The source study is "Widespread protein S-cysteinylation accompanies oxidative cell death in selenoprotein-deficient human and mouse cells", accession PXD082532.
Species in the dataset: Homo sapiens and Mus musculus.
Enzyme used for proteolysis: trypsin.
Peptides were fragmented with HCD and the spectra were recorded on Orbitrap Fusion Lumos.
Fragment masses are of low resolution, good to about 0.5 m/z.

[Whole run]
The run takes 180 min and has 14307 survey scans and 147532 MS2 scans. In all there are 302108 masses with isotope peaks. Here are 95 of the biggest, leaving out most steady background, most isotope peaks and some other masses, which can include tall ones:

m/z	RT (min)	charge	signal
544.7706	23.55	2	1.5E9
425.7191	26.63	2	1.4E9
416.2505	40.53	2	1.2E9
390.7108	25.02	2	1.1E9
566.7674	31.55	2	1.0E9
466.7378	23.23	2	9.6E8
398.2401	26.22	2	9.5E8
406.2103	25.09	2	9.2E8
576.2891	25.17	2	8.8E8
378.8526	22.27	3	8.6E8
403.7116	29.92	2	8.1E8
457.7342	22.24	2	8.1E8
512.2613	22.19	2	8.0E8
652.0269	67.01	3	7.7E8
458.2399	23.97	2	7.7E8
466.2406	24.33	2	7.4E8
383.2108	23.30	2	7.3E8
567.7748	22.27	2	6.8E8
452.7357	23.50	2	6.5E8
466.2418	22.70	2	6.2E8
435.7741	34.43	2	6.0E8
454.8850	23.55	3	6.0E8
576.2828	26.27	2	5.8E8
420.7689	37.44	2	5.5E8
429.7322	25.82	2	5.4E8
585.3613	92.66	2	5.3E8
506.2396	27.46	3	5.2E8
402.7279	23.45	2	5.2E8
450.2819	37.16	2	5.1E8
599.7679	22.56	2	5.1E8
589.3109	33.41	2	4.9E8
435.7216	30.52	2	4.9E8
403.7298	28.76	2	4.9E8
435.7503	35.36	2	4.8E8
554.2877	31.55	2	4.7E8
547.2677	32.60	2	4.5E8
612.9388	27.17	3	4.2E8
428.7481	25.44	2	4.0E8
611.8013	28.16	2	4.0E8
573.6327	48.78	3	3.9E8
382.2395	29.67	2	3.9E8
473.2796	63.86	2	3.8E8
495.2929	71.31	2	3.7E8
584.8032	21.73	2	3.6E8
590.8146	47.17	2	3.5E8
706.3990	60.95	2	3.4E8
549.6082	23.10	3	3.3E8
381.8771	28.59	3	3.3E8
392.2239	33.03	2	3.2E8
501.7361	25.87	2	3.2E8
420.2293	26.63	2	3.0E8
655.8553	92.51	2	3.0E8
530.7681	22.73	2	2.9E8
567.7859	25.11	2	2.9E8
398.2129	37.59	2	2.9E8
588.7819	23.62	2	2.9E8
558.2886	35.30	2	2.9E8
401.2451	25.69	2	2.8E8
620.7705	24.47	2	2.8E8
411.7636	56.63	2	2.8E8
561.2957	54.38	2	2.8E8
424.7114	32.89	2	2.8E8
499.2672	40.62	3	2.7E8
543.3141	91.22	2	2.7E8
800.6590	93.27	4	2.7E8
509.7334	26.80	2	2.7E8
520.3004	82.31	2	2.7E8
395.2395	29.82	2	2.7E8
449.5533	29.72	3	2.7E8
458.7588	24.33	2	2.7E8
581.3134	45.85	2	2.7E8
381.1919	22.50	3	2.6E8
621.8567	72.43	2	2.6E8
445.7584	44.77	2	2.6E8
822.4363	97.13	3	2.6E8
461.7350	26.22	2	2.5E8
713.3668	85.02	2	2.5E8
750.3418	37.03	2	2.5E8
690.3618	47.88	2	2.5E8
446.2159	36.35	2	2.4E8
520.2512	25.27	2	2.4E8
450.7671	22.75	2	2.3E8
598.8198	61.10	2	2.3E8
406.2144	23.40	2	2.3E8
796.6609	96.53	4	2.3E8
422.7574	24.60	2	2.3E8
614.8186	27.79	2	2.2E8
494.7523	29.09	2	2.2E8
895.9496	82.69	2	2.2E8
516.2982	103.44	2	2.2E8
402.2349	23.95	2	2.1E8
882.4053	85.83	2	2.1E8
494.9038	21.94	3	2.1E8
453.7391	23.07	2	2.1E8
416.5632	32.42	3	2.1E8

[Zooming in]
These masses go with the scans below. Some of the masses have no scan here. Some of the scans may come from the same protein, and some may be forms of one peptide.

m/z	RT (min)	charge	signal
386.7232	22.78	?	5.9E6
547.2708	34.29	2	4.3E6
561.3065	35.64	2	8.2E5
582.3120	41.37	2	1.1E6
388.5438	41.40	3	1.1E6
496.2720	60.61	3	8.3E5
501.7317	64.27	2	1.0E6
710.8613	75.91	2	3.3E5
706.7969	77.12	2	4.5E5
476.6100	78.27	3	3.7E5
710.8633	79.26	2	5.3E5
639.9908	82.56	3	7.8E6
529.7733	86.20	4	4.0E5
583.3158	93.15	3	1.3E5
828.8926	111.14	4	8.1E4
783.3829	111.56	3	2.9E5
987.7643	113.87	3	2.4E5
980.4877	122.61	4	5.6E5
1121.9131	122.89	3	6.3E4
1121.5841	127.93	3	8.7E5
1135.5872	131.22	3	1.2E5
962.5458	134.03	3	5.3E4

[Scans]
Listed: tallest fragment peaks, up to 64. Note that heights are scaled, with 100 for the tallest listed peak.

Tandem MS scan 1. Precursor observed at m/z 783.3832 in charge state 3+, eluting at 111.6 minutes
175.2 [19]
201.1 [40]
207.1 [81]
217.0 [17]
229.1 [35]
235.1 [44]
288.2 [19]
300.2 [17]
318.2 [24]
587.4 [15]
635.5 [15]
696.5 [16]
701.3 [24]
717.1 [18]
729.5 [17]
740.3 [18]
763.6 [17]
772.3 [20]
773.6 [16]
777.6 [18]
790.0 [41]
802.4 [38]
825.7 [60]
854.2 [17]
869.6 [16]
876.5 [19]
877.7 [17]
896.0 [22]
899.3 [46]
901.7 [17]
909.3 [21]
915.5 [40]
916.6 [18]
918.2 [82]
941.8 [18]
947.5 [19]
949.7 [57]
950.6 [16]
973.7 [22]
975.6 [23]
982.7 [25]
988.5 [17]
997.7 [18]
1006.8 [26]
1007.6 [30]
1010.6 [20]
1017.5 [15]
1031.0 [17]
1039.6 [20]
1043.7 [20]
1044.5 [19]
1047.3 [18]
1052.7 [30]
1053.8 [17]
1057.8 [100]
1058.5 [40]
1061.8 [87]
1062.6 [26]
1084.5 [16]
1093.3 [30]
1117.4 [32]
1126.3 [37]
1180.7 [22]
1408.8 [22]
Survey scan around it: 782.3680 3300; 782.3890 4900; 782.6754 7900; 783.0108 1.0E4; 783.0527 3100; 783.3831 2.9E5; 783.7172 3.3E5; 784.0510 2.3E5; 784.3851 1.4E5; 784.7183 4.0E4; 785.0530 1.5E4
What it could be:
1. YATDTFAGLC[Nethylmaleimide]HQLTNALVER, secure, 99%
Source protein: COP9 signalosome complex subunit 3 (COPS3, Q9UNS2, Homo sapiens)
Peaks accounted for: 1057.8: y18²⁺ | 207.1: a2 | 825.7: y14²⁺ | 949.7: y16²⁺ | 899.3: y15²⁺ | 235.1: b2 | 790.0: y13²⁺ | 915.5: y8 | 802.4: y7 | 1093.3: y19²⁺ | 318.2: b3-H2O | 701.3: y6 | 1408.8: y11 | 1180.7: y10 | 973.7: b17²⁺ | 1043.7: y9 | 175.2: y1 | 916.6: y8 iso1 | 777.6: parent-H2O³⁺ | 217.0: b2-H2O | 587.4: y5

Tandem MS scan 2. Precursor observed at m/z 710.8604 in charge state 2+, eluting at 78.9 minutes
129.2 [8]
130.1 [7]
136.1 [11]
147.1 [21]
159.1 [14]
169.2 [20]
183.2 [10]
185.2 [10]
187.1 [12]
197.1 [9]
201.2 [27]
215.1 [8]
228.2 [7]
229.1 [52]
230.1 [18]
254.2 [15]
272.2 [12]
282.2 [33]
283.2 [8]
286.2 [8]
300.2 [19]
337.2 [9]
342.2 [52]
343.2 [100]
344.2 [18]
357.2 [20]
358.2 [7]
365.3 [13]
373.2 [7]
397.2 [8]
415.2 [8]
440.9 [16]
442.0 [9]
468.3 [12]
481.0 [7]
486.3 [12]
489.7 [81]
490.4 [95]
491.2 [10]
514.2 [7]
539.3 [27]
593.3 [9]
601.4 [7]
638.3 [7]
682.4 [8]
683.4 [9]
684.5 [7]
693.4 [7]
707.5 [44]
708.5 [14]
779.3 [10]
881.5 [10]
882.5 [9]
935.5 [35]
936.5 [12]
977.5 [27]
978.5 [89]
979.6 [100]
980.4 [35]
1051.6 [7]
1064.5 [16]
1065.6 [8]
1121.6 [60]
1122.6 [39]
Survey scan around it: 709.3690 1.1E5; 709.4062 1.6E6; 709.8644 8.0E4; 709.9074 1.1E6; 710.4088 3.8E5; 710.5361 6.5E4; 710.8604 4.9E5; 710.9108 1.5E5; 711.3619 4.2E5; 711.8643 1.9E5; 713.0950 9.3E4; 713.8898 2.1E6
What it could be:
1. [Acetyl]-ASVGEC[Nethylmaleimide]PAPVPVK, secure, 99%
Source protein: ATP synthase F(0) complex subunit f, mitochondrial (ATP5MF, P56134, Homo sapiens)
Peaks accounted for: 979.6: b9 | 343.2: y3 | 1121.6: y10 | 229.1: y2-NH3 | 707.5: y7 | 1122.6: y10 iso1 | 935.5: y8 | 980.4: b9 iso1 | 282.2: b3-H2O | 539.3: y5 | 201.2: b2 | 147.1: y1 | 357.2: b4 | 300.2: b3 | 1064.5: y9 | 708.5: y7 iso1 | 936.5: y8 iso1 | 486.3: b5 | 468.3: b5-H2O | 272.2: a3 | 183.2: b2-H2O | 1065.6: y9 iso1 | 129.2: y1-H2O | 228.2: y2-H2O

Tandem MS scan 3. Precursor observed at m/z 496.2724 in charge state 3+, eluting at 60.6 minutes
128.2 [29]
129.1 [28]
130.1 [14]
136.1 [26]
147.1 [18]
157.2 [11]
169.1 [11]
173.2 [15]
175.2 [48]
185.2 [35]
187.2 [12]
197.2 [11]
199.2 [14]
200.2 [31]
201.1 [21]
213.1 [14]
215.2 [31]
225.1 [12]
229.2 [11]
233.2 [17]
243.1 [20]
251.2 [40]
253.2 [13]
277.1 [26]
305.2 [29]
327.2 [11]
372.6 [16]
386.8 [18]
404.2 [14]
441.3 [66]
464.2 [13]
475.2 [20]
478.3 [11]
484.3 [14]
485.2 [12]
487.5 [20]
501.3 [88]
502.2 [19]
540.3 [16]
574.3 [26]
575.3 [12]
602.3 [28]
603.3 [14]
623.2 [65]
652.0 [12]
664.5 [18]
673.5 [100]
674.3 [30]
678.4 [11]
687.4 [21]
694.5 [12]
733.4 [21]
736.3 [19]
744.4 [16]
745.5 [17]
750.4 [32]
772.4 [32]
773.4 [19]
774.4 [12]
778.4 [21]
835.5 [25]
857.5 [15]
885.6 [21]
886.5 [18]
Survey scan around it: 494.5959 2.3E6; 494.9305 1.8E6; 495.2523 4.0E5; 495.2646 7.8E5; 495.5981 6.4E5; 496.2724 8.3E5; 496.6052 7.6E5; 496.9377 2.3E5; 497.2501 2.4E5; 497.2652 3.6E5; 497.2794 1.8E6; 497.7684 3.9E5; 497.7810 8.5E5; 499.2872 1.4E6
What it could be:
1. [Acetyl]-VTLRPYLTPNDR, probable, 85%
2. none of these, outside chance, 15%
Source protein: Aminopeptidase N (ANPEP, P15144, Homo sapiens)
Peaks accounted for: 673.5: y11²⁺ | 501.3: y4 | 623.2: y10²⁺ | 175.2: y1 | 251.2: y4²⁺ | 772.4: b6 | 215.2: a2 | 305.2: b5²⁺ | 602.3: y5 | 136.1: immonium Y | 885.6: b7 | 243.1: b2 | 773.4: b6 iso1 | 502.2: y4 iso1 | 386.8: b6²⁺ | 603.3: y5 iso1 | 404.2: y3 | 225.1: b2-H2O | 157.2: y1-H2O

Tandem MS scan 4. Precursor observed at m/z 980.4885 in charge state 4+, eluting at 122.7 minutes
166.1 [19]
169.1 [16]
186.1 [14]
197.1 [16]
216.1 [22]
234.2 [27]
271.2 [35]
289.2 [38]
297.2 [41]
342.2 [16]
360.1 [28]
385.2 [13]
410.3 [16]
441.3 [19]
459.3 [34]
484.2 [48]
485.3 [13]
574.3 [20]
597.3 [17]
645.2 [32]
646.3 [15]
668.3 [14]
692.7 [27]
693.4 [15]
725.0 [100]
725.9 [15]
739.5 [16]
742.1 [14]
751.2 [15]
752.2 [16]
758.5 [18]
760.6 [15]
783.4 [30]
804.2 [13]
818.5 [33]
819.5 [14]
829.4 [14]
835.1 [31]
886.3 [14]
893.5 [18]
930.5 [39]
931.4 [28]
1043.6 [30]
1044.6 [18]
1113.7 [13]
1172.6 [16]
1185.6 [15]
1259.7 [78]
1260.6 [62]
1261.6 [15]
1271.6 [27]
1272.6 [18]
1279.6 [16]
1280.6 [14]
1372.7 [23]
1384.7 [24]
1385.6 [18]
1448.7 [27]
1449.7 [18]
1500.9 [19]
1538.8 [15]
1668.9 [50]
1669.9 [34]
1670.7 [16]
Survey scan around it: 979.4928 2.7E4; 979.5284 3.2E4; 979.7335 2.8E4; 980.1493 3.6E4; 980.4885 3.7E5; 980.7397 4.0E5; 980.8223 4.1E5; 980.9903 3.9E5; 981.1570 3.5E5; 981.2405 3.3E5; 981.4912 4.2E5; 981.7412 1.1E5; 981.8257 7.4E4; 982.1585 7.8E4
What it could be:
1. [Acetyl]-VM[Oxidation]AVDALASSHPLSTPASEINTPAQISELFDAISYSK, probable, 85%
2. none of these, outside chance, 15%
Source protein: Aminopeptidase N (ANPEP, P15144, Homo sapiens)
Peaks accounted for: 1259.7: y11 | 1260.6: y11 iso1 | 1668.9: y15 | 484.2: y4 | 930.5: y8 | 289.2: b2 | 271.2: b2-H2O | 1669.9: y15 iso1 | 459.3: b4 | 818.5: b16²⁺ | 645.2: b6 | 835.1: y15²⁺ | 1043.6: y9 | 783.4: y7 | 931.4: y8 iso1 | 360.1: b3 | 234.2: y2 | 1372.7: y12 | 216.1: y2-H2O | 574.3: b5 | 441.3: b4-H2O | 1500.9: y13 | 758.5: b7 | 1044.6: y9 iso1 | 597.3: y5 | 1172.6: y10 | 342.2: b3-H2O | 646.3: b6 iso1 | 751.2: y13²⁺ | 1538.8: b15 | 668.3: y6 | 829.4: b8 | 485.3: y4 iso1

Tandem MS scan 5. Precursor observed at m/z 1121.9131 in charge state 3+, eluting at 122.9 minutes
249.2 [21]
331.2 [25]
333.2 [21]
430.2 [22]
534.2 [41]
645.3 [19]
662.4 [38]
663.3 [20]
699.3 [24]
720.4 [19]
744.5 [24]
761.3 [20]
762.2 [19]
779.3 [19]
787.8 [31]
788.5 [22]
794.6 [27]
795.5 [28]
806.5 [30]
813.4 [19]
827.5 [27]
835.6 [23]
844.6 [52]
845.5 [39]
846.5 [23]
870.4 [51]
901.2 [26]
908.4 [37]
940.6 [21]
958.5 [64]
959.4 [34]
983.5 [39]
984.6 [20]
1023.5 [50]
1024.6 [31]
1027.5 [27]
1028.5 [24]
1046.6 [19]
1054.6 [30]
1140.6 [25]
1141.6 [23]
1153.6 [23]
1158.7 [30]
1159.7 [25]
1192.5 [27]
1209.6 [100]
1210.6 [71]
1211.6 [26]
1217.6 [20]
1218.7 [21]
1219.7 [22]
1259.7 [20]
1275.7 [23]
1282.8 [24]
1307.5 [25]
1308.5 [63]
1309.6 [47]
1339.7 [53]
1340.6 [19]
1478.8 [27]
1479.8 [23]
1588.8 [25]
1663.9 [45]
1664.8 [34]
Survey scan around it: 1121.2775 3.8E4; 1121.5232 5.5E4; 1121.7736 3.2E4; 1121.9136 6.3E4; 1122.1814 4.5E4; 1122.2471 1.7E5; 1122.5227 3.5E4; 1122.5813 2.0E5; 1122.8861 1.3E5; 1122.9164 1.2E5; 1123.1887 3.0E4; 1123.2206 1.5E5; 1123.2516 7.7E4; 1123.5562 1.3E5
What it could be:
1. KQDATSTIISITNN[Deamidated]VIGQGLVWDFVQSNWK, uncertain, 50%
2. KQDATSTIISITN[Deamidated]NVIGQGLVWDFVQSNWK, outside chance, 35%
3. none of these, outside chance, 15%
The fragments leave the site open.
Source protein: Aminopeptidase N (ANPEP, P15144, Homo sapiens)
Peaks accounted for (best match): 1209.6: y9 | 1210.6: y9 iso1 | 958.5: b9 | 1308.5: y10 | 1023.5: y8 | 1309.6: y10 iso1 | 1663.9: y14 | 534.2: y4 | 662.4: y5 | 908.4: y7 | 959.4: b9 iso1 | 1664.8: y14 iso1 | 1024.6: y8 iso1 | 1158.7: b11 | 1478.8: y12 | 794.6: b15²⁺ | 1027.5: b10-H2O | 1192.5: y9-NH3 | 827.5: b8-H2O | 1140.6: b11-H2O | 1159.7: b11 iso1 | 1588.8: y13-H2O | 1479.8: y12 iso1 | 430.2: y3-NH3 | 1219.7: b23-H2O²⁺ | 333.2: y2 | 940.6: b9-H2O | 761.3: y6 | 1259.7: b12 | 663.3: y5 iso1 | 645.3: y5-NH3

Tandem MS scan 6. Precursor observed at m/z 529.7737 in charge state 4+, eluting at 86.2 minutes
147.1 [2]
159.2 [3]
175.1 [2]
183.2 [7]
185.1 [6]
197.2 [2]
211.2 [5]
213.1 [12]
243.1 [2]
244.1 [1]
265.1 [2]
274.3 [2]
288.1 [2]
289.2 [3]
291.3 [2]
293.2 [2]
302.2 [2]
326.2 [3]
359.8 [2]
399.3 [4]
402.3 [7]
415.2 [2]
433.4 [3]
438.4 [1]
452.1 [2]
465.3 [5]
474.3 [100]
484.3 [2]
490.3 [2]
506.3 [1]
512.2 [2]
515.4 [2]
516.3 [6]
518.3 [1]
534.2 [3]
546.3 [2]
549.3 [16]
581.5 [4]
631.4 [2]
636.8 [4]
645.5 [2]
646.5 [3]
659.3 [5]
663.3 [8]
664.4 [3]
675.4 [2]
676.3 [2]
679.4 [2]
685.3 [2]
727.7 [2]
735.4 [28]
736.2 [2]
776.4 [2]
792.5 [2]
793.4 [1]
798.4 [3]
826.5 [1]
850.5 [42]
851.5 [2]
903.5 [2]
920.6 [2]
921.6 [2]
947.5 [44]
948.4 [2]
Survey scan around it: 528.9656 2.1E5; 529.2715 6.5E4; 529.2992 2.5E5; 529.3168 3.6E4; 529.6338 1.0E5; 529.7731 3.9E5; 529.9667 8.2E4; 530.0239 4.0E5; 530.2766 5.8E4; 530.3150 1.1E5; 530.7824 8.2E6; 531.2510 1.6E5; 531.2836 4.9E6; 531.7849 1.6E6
What it could be:
1. [Acetyl]-RFSTEYELQQLEQFKK, outside chance, 35%
2. none of these, favoured, 65%
Source protein: Aminopeptidase N (ANPEP, P15144, Homo sapiens), if the peptide is right
Peaks accounted for: 663.3: b5 | 581.5: y9²⁺ | 534.2: b4 | 664.4: b5 iso1 | 792.5: y6 | 920.6: y7 | 679.4: y5 | 727.7: y11²⁺ | 793.4: y6 iso1

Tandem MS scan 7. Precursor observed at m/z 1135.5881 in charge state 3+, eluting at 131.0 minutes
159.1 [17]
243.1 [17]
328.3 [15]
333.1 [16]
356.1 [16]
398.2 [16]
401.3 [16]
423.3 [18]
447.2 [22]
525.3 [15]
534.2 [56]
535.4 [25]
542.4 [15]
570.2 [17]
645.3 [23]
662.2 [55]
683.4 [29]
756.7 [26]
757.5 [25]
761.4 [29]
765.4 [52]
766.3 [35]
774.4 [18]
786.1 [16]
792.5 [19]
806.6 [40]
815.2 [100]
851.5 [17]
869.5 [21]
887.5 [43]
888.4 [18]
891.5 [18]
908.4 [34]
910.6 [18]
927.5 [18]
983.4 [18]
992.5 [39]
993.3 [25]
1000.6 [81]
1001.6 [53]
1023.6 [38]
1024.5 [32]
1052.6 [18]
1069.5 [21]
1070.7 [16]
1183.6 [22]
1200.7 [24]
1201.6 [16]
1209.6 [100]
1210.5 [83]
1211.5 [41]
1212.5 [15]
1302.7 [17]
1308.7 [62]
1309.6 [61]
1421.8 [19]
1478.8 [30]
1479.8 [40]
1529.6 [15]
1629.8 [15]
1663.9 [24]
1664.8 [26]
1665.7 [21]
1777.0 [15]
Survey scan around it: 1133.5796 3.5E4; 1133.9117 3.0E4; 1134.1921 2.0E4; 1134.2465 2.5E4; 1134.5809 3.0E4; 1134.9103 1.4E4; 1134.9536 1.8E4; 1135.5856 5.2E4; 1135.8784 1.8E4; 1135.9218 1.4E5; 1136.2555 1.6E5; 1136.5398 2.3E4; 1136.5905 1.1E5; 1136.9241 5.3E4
What it could be:
1. [Acetyl]-KQDATSTIISITNNVIGQGLVWDFVQSNWK, favoured, 80%
2. none of these, outside chance, 20%
Source protein: Aminopeptidase N (ANPEP, P15144, Homo sapiens), if the peptide is right
Peaks accounted for: 815.2: b15²⁺ | 1209.6: y9 | 1210.5: y9 iso1 | 1000.6: b9 | 1308.7: y10 | 1309.6: y10 iso1 | 534.2: y4 | 662.2: y5 | 1001.6: b9 iso1 | 765.4: b14²⁺ | 887.5: b8 | 1479.8: b27²⁺ | 992.5: b19²⁺ | 1023.6: y8 | 908.4: y7 | 1024.5: y8 iso1 | 1478.8: y12 | 761.4: y6 | 1664.8: y14 iso1 | 535.4: y4 iso1 | 1663.9: y14 | 1200.7: b11 | 645.3: y5-NH3 or a6 | 447.2: y3 | 1183.6: b11-NH3 | 869.5: b8-H2O | 1421.8: y11 | 888.4: b8 iso1 | 983.4: b9-NH3 or b19-H2O²⁺ | 774.4: b7 | 1052.6: y18²⁺ | 159.1: immonium W | 243.1: b4²⁺ | 1201.6: b11 iso1 | 333.1: y2 | 1629.8: b29²⁺ | 1777.0: y15

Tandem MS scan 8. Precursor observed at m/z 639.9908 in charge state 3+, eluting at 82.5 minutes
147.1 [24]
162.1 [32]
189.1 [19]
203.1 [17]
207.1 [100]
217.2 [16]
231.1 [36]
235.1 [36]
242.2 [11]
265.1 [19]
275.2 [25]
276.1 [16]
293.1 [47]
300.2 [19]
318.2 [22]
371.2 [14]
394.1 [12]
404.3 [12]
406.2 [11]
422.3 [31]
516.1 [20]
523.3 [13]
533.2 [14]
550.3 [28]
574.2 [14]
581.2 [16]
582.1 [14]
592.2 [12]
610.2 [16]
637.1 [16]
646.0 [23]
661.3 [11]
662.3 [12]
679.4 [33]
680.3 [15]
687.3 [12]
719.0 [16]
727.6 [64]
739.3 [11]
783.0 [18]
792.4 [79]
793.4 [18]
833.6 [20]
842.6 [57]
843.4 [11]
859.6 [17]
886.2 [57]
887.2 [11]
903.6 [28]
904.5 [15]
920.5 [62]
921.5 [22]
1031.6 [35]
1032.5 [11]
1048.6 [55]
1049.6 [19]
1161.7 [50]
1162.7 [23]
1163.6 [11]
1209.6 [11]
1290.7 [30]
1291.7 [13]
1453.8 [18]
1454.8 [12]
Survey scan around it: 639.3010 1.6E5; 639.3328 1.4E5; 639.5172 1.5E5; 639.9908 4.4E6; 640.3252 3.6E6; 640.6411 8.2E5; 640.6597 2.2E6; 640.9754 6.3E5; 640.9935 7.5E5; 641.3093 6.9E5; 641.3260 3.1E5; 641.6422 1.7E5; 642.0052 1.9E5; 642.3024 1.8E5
What it could be:
1. FSTEYELQQLEQFKK, secure, 99%
Source protein: Aminopeptidase N (ANPEP, P15144, Homo sapiens)
Peaks accounted for: 207.1: a2 | 792.4: y6 or y12²⁺ | 727.6: y11²⁺ | 920.5: y7 | 842.6: y13²⁺ | 886.2: y14²⁺ | 1048.6: y8 | 1161.7: y9 | 235.1: b2 | 1031.6: y8-NH3 | 679.4: y5 | 422.3: y3 | 1290.7: y10 | 550.3: y4 | 275.2: y2 | 147.1: y1 | 1162.7: y9 iso1 | 646.0: y10²⁺ | 318.2: b3-H2O | 921.5: y7 iso1 | 833.6: y13-H2O²⁺ | 1049.6: y8 iso1 | 1453.8: y11 | 783.0: y12-H2O²⁺ | 610.2: b5-H2O | 581.2: y9²⁺ | 217.2: b2-H2O | 637.1: y10-H2O²⁺ | 680.3: y5 iso1 | 533.2: y4-NH3 | 1291.7: y10 iso1 | 662.3: y5-NH3 | 404.3: y3-H2O | 1454.8: y11 iso1 | 661.3: y5-H2O | 1032.5: y8-NH3 iso1 | 739.3: b6-H2O

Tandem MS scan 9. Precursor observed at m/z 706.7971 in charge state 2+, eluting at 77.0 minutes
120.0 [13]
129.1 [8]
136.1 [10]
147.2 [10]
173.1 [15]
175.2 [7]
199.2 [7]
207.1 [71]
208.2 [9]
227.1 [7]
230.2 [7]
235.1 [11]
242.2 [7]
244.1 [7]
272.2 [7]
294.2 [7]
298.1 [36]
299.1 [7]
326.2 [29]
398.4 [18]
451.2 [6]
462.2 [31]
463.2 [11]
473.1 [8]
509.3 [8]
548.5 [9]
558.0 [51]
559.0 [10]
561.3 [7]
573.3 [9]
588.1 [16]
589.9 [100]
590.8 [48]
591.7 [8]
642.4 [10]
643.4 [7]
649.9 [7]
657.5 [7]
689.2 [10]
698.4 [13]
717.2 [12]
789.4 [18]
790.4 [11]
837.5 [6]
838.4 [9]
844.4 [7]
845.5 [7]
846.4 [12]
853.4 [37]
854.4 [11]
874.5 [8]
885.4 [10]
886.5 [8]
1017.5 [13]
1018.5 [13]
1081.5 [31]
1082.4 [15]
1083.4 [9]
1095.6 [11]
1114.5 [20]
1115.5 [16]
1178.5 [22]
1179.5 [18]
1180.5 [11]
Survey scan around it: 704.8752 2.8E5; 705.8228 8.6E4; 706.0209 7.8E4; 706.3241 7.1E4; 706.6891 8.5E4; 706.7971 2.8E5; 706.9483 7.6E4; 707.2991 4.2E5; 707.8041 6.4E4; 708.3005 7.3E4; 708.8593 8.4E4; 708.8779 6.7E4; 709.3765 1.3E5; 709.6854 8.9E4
What it could be:
1. SFPC[Nethylmaleimide]FDEPAM[Oxidation]K, secure, 99%
Source protein: Aminopeptidase N (ANPEP, P15144, Homo sapiens)
Peaks accounted for: 589.9: y9²⁺ | 207.1: a2 | 853.4: y7 | 462.2: y4 | 1081.5: y8 | 1178.5: y9 | 1179.5: y9 iso1 | 1082.4: y8 iso1 | 120.0: immonium F | 854.4: y7 iso1 | 463.2: y4 iso1 | 235.1: b2 | 689.2: b5-H2O or y6-NH3 | 147.2: y1 | 573.3: y5-H2O | 129.1: y1-H2O | 294.2: y2

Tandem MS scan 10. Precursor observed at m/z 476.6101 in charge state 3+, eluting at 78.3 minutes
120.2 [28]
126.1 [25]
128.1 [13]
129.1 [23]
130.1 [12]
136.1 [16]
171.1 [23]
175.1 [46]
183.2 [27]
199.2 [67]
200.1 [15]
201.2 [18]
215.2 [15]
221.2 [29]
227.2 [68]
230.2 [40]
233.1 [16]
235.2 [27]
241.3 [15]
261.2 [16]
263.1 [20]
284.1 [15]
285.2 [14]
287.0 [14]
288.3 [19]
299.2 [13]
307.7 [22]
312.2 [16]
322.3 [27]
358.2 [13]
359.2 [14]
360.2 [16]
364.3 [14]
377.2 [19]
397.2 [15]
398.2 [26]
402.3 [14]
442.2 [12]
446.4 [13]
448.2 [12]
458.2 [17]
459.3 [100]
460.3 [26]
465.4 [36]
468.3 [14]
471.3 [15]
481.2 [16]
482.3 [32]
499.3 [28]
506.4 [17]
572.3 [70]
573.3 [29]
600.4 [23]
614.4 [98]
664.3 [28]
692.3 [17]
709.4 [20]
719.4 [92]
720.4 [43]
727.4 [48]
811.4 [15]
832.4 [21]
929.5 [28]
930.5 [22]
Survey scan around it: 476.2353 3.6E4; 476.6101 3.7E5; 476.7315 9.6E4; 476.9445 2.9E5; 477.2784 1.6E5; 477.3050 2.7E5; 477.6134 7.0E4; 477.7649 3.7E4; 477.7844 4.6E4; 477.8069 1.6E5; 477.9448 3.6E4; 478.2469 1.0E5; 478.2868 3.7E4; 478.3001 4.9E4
What it could be:
1. [Acetyl]-KQVTPLFIHFR, favoured, 80%
2. none of these, outside chance, 20%
Source protein: Aminopeptidase N (ANPEP, P15144, Homo sapiens), if the peptide is right
Peaks accounted for: 459.3: y3 | 719.4: y5 | 572.3: y4 | 175.1: y1 | 720.4: y5 iso1 | 230.2: y3²⁺ | 465.4: y7²⁺ | 482.3: b4-NH3 | 573.3: y4 iso1 | 120.2: immonium F | 499.3: b4 | 929.5: y7 | 322.3: y2 | 460.3: y3 iso1 | 398.2: b3 | 171.1: b1 | 832.4: y6 | 709.4: b6 | 360.2: y5²⁺ | 299.2: b2 | 442.2: y3-NH3

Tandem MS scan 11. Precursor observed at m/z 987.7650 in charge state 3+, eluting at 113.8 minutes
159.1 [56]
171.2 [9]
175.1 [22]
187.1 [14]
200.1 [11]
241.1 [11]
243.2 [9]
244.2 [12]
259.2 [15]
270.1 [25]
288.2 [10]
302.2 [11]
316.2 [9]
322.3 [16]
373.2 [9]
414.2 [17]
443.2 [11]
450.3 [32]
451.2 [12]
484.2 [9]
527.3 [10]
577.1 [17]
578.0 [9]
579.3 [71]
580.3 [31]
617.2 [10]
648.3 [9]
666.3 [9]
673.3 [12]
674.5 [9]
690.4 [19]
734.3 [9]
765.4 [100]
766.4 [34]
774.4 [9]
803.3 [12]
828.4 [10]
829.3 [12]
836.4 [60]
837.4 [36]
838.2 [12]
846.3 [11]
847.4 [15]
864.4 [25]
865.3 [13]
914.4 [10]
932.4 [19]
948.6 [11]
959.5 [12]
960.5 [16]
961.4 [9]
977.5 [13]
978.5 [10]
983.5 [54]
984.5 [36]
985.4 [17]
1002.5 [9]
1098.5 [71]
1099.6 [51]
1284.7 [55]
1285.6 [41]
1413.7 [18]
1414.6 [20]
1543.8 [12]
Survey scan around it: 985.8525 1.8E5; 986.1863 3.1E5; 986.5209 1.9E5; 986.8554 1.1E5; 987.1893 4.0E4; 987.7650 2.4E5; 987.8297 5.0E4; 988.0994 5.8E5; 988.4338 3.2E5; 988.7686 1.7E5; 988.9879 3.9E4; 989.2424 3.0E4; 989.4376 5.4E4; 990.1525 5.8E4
What it could be:
1. STVYC[Nethylmaleimide]NAIAQGGEEEWDFAWEQFR, secure, 99%
Source protein: Aminopeptidase N (ANPEP, P15144, Homo sapiens)
Peaks accounted for: 765.4: y5 | 579.3: y4 | 1098.5: y8 | 836.4: y6 | 159.1: immonium W | 1284.7: y9 | 983.5: y7 | 1099.6: y8 iso1 | 1285.6: y9 iso1 | 984.5: y7 iso1 | 837.4: y6 iso1 | 766.4: y5 iso1 | 450.3: y3 | 580.3: y4 iso1 | 864.4: b7 | 270.1: b3-H2O | 175.1: y1 | 1414.6: y10 iso1 | 932.4: b16²⁺ | 1413.7: y10 | 960.5: b8-NH3 | 322.3: y2 | 847.4: b7-NH3 | 977.5: b8 | 865.3: b7 iso1 | 959.5: b8-H2O | 846.3: b7-H2O | 948.6: y15-H2O²⁺ | 288.2: b3 | 978.5: b8 iso1 | 171.2: b2-H2O | 961.4: b8-NH3 iso1

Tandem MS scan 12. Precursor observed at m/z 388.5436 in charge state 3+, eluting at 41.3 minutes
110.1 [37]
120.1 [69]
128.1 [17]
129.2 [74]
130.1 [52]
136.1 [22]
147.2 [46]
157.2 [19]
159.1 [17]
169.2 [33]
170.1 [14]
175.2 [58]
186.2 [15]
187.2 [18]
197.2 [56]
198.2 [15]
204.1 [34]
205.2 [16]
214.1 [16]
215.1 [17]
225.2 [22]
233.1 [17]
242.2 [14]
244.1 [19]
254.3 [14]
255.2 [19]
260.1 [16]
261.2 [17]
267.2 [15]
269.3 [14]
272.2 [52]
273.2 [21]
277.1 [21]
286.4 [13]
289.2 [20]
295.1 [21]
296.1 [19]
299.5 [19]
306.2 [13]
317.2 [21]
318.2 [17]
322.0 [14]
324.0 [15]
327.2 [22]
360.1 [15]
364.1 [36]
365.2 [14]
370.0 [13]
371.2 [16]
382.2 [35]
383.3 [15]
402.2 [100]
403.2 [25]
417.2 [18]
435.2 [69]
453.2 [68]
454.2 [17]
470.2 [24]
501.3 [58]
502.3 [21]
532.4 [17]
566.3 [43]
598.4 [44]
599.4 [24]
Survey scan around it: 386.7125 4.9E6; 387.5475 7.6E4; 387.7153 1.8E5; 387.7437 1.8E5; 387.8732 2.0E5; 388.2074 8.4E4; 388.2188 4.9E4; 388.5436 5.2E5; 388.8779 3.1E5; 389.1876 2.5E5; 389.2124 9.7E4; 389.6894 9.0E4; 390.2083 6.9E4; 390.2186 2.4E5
What it could be:
1. [Acetyl]-DHSAIPVINR, probable, 85%
2. none of these, outside chance, 15%
Source protein: Aminopeptidase N (ANPEP, P15144, Homo sapiens)
Peaks accounted for: 402.2: y3 | 435.2: y8²⁺ or b4-H2O | 453.2: b4 | 501.3: y4 | 175.2: y1 | 598.4: y5 | 566.3: b5 | 110.1: immonium H | 364.1: b3-H2O | 382.2: b3 | 403.2: y3 iso1 | 502.3: y4 iso1 | 295.1: b2 | 277.1: b2-H2O | 289.2: y2 | 157.2: y1-H2O | 454.2: b4 iso1

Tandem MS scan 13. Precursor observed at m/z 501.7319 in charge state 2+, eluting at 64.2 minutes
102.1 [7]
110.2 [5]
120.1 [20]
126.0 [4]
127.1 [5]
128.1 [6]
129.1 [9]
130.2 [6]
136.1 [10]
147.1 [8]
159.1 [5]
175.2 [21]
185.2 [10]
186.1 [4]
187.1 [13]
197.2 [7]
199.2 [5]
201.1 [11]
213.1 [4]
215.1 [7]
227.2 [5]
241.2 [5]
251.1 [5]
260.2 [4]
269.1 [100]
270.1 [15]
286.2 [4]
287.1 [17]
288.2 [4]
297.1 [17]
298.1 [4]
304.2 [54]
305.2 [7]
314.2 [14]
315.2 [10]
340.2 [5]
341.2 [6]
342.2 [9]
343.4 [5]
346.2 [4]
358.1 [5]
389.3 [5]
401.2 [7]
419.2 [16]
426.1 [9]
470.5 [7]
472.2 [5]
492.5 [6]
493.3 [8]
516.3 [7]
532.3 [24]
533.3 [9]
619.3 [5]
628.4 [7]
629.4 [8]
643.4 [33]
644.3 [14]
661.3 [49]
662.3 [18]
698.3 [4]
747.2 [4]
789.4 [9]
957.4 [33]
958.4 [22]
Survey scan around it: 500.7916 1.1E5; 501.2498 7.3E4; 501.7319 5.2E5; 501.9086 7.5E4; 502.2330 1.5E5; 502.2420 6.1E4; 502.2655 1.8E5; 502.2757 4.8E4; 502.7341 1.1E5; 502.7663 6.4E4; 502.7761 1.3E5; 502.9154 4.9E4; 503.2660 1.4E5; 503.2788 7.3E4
What it could be:
1. C[Nethylmaleimide]IELDER, secure, 98%
Source protein: COP9 signalosome complex subunit 3 (COPS3, Q9UNS2, Homo sapiens)
Peaks accounted for: 304.2: y2 | 661.3: y5 | 643.4: y5-H2O | 532.3: y4 | 175.2: y1 | 662.3: y5 iso1 | 287.1: y2-NH3 | 419.2: y3 | 314.2: a2 | 201.1: a1 | 342.2: b2 | 533.3: y4 iso1 | 401.2: y3-H2O | 286.2: y2-H2O

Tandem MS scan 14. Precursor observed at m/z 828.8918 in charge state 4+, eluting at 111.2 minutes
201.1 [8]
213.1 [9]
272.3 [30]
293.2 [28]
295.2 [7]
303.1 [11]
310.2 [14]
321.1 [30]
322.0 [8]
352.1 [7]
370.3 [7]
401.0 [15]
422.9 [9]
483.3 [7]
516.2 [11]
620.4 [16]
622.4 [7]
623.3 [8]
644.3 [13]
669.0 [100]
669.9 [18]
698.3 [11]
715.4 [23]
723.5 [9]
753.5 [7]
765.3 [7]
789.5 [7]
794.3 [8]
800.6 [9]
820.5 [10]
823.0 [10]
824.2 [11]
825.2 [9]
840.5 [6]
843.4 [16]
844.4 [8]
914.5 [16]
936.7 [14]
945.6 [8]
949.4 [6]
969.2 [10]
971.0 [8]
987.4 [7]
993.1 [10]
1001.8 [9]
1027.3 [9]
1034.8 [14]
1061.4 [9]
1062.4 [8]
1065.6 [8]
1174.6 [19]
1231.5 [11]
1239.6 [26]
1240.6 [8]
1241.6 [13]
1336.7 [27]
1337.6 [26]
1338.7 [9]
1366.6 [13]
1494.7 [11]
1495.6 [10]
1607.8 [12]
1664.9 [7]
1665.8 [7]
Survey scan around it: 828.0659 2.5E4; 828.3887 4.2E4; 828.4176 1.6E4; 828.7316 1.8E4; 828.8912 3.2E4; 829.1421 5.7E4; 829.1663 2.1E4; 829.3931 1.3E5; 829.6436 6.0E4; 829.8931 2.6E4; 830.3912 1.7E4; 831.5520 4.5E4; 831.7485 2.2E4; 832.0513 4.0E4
What it could be:
1. [Acetyl]-DYLGDFIEHYAQLGPSQPPDLAQAQDEPR, favoured, 70%
2. none of these, outside chance, 30%
Source protein: Transcriptional activator protein Pur-alpha (PURA, Q00577, Homo sapiens), if the peptide is right
Peaks accounted for: 669.0: y12²⁺ | 272.3: y2 | 321.1: b2 | 293.2: a2 | 1336.7: y12 | 1337.6: y12 iso1 | 1239.6: y11 | 715.4: y6 | 843.4: y7 | 620.4: y11²⁺ | 914.5: y8 | 1366.6: b11 | 644.3: y5 | 1607.8: b13 | 303.1: b2-H2O | 1494.7: b12 | 698.3: y6-NH3 | 516.2: y4 | 1495.6: b12 iso1 | 201.1: y3²⁺ | 1240.6: y11 iso1 | 1664.9: b14 | 1665.8: b14 iso1 | 753.5: b6

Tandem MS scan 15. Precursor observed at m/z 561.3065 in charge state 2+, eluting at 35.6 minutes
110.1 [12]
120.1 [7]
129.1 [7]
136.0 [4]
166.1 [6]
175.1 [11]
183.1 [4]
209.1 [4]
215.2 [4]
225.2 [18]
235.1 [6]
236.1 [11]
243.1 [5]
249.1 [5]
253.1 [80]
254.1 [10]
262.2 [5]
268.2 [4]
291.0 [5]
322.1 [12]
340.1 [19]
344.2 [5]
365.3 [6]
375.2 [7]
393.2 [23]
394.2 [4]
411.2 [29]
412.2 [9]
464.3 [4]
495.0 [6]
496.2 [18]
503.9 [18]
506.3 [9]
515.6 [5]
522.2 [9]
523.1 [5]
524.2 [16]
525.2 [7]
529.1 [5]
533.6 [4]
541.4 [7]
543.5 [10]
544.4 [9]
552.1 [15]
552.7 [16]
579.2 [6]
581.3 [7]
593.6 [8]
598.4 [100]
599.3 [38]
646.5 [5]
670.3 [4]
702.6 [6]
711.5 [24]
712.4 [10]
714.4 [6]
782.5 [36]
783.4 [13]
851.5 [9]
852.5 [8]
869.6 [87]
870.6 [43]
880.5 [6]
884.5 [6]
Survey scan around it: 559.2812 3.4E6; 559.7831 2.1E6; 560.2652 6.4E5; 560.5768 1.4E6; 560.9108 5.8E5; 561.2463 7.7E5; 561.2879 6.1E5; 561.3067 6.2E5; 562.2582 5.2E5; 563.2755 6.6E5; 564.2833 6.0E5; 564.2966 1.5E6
Against scan 12, the neutral mass is about 42.01 Da lighter. The peaks in common include scan 12's y1 and y5. Moved by the same mass: scan 12's b2 to 253.1, b3 to 340.1, b4 to 411.2, b5 to 524.2.
What it could be:
1. DHSAIPVINR, secure, 99%
Source protein: Aminopeptidase N (ANPEP, P15144, Homo sapiens)
Peaks accounted for: 598.4: y5 | 869.6: y8 | 253.1: b2 | 870.6: y8 iso1 | 599.3: y5 iso1 | 782.5: y7 | 411.2: b4 | 711.5: y6 | 393.2: b4-H2O | 340.1: b3 | 225.2: a2 | 503.9: y9²⁺ | 524.2: b5 | 783.4: y7 iso1 | 110.1: immonium H | 322.1: b3-H2O | 236.1: b2-NH3 | 175.1: y1 | 712.4: y6 iso1 | 851.5: y8-H2O | 506.3: b5-H2O | 412.2: b4 iso1 | 581.3: y5-NH3 | 525.2: b5 iso1 | 235.1: b2-H2O

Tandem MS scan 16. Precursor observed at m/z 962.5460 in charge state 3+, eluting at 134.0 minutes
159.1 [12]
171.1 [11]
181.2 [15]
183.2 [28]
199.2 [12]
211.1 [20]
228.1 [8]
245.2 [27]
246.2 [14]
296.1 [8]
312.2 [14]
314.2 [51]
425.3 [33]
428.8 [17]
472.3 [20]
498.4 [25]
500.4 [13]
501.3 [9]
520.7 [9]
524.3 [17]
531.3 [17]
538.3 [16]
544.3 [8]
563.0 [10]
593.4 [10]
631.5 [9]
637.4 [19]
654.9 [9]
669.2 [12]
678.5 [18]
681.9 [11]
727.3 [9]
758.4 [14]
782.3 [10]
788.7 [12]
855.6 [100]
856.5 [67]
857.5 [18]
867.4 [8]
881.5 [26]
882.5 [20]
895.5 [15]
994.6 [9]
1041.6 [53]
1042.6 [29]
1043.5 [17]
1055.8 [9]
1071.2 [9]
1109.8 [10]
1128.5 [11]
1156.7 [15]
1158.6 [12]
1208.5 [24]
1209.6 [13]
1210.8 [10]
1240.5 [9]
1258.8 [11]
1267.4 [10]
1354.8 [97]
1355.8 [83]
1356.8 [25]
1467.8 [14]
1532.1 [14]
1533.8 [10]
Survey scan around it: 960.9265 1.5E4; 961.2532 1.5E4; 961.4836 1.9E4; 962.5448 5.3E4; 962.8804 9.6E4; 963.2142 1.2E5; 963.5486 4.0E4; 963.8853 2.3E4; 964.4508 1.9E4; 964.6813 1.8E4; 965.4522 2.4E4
What it could be:
1. VPTLLLPM[Oxidation]PTEPLLPTDWPFLPLIR, probable, 90%
Source protein: RNA polymerase II-associated protein 1 (RPAP1, Q9BWH6, Homo sapiens)
Peaks accounted for: 855.6: y7 | 1354.8: y11 | 1355.8: y11 iso1 | 856.5: y7 iso1 | 1041.6: y8 | 1042.6: y8 iso1 | 881.5: b8 | 498.4: y4 | 637.4: b6 | 524.3: b5 | 1156.7: y9 | 1467.8: y12 | 758.4: y6 | 159.1: immonium W | 593.4: y5-H2O | 1055.8: b19-H2O²⁺

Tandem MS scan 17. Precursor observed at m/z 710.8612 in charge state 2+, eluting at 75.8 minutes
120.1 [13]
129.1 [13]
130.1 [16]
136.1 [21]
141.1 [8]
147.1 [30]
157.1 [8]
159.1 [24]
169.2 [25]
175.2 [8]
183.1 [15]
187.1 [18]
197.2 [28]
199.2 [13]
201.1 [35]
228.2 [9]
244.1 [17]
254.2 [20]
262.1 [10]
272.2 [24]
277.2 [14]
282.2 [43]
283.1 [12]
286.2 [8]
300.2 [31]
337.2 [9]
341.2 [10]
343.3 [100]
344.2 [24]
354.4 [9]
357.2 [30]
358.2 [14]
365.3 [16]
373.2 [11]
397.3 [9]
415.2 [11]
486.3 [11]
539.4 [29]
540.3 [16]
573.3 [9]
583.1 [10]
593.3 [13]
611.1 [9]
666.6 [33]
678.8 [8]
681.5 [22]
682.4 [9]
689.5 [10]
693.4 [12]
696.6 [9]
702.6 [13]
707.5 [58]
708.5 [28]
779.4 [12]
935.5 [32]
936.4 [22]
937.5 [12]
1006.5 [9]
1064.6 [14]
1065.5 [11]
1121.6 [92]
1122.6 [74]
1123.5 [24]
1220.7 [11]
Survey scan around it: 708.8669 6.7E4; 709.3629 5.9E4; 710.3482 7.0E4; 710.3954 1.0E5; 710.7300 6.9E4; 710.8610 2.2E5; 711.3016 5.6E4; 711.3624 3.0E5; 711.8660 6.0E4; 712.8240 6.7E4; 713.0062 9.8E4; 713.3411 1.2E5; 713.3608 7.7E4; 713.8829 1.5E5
Same precursor as scan 2, but 3 min earlier. Recurring here: scan 2's b5, y1, y3, y5, y7, y8, y9 and y10.
What it could be:
1. [Acetyl]-ASVGEC[Nethylmaleimide]PAPVPVK, secure, 99%
Source protein: ATP synthase F(0) complex subunit f, mitochondrial (ATP5MF, P56134, Homo sapiens)
Peaks accounted for: 343.3: y3 | 1121.6: y10 | 1122.6: y10 iso1 | 707.5: y7 | 282.2: b3-H2O | 201.1: b2 | 935.5: y8 | 300.2: b3 | 357.2: b4 | 147.1: y1 | 539.4: y5 | 708.5: y7 iso1 | 272.2: a3 | 936.4: y8 iso1 | 130.1: y1-NH3 | 183.1: b2-H2O | 1064.6: y9 | 129.1: y1-H2O | 486.3: b5 | 1220.7: y11 | 1065.5: y9 iso1 | 354.4: y7²⁺ | 611.1: y11²⁺ | 228.2: y2-H2O

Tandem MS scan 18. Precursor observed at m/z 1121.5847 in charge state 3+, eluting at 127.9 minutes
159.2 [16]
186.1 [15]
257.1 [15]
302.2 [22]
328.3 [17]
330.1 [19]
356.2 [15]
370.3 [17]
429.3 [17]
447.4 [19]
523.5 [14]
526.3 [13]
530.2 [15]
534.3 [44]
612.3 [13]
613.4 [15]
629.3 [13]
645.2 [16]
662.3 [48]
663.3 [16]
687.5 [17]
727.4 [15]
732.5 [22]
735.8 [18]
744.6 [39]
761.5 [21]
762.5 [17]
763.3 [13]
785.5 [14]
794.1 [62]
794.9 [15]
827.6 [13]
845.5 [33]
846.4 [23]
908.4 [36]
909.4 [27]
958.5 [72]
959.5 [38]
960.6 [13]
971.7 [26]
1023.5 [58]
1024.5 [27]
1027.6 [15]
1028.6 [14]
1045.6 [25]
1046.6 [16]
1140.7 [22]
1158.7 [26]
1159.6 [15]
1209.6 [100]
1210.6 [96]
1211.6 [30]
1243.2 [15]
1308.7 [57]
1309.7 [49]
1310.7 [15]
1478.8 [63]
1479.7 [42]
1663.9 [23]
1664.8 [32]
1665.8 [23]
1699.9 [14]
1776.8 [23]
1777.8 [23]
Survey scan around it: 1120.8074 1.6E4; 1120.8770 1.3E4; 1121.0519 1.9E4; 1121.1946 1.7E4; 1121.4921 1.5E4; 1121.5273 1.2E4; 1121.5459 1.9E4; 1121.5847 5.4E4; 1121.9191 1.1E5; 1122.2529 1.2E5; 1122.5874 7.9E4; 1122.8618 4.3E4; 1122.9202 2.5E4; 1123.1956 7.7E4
What it could be:
1. KQDATSTIISITNNVIGQGLVWDFVQSNWK, secure, 99%
Source protein: Aminopeptidase N (ANPEP, P15144, Homo sapiens)
Peaks accounted for: 1209.6: y9 | 1210.6: y9 iso1 | 958.5: b9 | 1478.8: y12 | 794.1: b15²⁺ | 1023.5: y8 | 1308.7: y10 | 1309.7: y10 iso1 | 662.3: y5 | 534.3: y4 | 1479.7: y12 iso1 | 744.6: b14²⁺ | 959.5: b9 iso1 | 908.4: y7 | 845.5: b8 | 1024.5: y8 iso1 | 909.4: y7 iso1 | 1158.7: b11 | 971.7: b19²⁺ | 1045.6: b10 | 1663.9: y14 | 1776.8: y15 | 1777.8: y15 iso1 | 732.5: b7 | 1140.7: b11-H2O | 761.5: y6 | 447.4: y3 | 429.3: y3-H2O | 687.5: b13²⁺ | 1046.6: b10 iso1 | 159.2: immonium W | 645.2: y5-NH3 | 663.3: y5 iso1 | 1027.6: b10-H2O | 257.1: b2 | 613.4: b6-H2O | 523.5: b10²⁺ | 1699.9: b16 | 526.3: b5-H2O

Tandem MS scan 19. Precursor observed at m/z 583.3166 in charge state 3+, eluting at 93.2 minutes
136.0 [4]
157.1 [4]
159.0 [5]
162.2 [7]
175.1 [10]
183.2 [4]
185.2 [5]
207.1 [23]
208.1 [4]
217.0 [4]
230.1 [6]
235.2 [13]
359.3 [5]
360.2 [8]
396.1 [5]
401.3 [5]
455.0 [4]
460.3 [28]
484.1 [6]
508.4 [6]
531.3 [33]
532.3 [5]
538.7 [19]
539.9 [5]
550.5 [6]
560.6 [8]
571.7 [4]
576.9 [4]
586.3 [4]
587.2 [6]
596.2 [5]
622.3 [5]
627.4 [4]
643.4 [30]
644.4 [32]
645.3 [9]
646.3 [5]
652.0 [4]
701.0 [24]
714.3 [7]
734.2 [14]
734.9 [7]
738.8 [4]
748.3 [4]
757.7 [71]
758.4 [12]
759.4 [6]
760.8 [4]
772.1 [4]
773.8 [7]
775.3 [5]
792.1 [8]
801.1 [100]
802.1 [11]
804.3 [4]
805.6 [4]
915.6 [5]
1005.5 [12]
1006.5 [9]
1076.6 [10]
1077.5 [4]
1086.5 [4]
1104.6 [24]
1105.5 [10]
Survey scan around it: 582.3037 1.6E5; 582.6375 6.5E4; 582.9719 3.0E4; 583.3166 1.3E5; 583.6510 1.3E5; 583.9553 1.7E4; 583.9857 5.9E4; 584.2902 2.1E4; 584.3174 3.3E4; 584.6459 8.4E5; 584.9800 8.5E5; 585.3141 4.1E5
What it could be:
1. FSLDDRVDGVIATAIR, secure, 99%
Source protein: RNA polymerase II-associated protein 1 (RPAP1, Q9BWH6, Homo sapiens)
Peaks accounted for: 801.1: y15²⁺ | 757.7: y14²⁺ | 531.3: y5 | 644.4: y6 | 643.4: y12²⁺ | 460.3: y4 | 1104.6: b10 | 701.0: y13²⁺ | 207.1: a2 | 734.2: b6 | 235.2: b2 | 1005.5: b9 | 1076.6: a10 | 1105.5: b10 iso1 | 175.1: y1 | 645.3: y6 iso1 | 1006.5: b9 iso1 | 915.6: y9 | 359.3: y3 | 532.3: y5 iso1 | 157.1: y1-H2O | 627.4: y6-NH3 | 1086.5: b10-H2O

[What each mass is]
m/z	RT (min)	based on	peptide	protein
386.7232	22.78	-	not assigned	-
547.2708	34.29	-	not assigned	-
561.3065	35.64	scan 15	DHSAIPVINR	ANPEP
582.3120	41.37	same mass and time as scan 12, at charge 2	[Acetyl]-DHSAIPVINR	ANPEP
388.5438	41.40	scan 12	[Acetyl]-DHSAIPVINR	ANPEP
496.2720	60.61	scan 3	[Acetyl]-VTLRPYLTPNDR	ANPEP
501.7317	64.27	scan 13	C[Nethylmaleimide]IELDER	COPS3
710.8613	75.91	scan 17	[Acetyl]-ASVGEC[Nethylmaleimide]PAPVPVK	ATP5MF
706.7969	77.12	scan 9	SFPC[Nethylmaleimide]FDEPAM[Oxidation]K	ANPEP
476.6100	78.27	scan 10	[Acetyl]-KQVTPLFIHFR (uncertain)	ANPEP, if the peptide is right
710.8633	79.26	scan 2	[Acetyl]-ASVGEC[Nethylmaleimide]PAPVPVK	ATP5MF
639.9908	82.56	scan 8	FSTEYELQQLEQFKK	ANPEP
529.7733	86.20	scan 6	[Acetyl]-RFSTEYELQQLEQFKK (only a guess)	ANPEP, if the peptide is right
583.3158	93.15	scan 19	FSLDDRVDGVIATAIR	RPAP1
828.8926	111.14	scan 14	[Acetyl]-DYLGDFIEHYAQLGPSQPPDLAQAQDEPR (uncertain)	PURA, if the peptide is right
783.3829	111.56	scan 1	YATDTFAGLC[Nethylmaleimide]HQLTNALVER	COPS3
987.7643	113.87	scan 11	STVYC[Nethylmaleimide]NAIAQGGEEEWDFAWEQFR	ANPEP
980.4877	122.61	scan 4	[Acetyl]-VM[Oxidation]AVDALASSHPLSTPASEINTPAQISELFDAISYSK	ANPEP
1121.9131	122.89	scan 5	KQDATSTIISITNN[Deamidated]VIGQGLVWDFVQSNWK (site uncertain)	ANPEP
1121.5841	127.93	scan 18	KQDATSTIISITNNVIGQGLVWDFVQSNWK	ANPEP
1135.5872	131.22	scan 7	[Acetyl]-KQDATSTIISITNNVIGQGLVWDFVQSNWK (uncertain)	ANPEP, if the peptide is right
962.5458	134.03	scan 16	VPTLLLPM[Oxidation]PTEPLLPTDWPFLPLIR	RPAP1

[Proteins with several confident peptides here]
- Scans 1 and 13: 2 peptides of COP9 signalosome complex subunit 3 (COPS3, Q9UNS2, Homo sapiens). These scans cover residues 95-114 and 383-389 of its 423 residues.
- Scans 3, 4, 5, 8, 9, 11, 12, 15 and 18: 7 peptides of Aminopeptidase N (ANPEP, P15144, Homo sapiens). These scans cover residues 87-98, 220-230, 443-479, 649-658, 794-817, 856-885 and 909-923 of its 967 residues. Scans 6, 7 and 10 may belong here too.
- Scans 16 and 19: 2 peptides of RNA polymerase II-associated protein 1 (RPAP1, Q9BWH6, Homo sapiens). These scans cover residues 449-464 and 1084-1108 of its 1393 residues.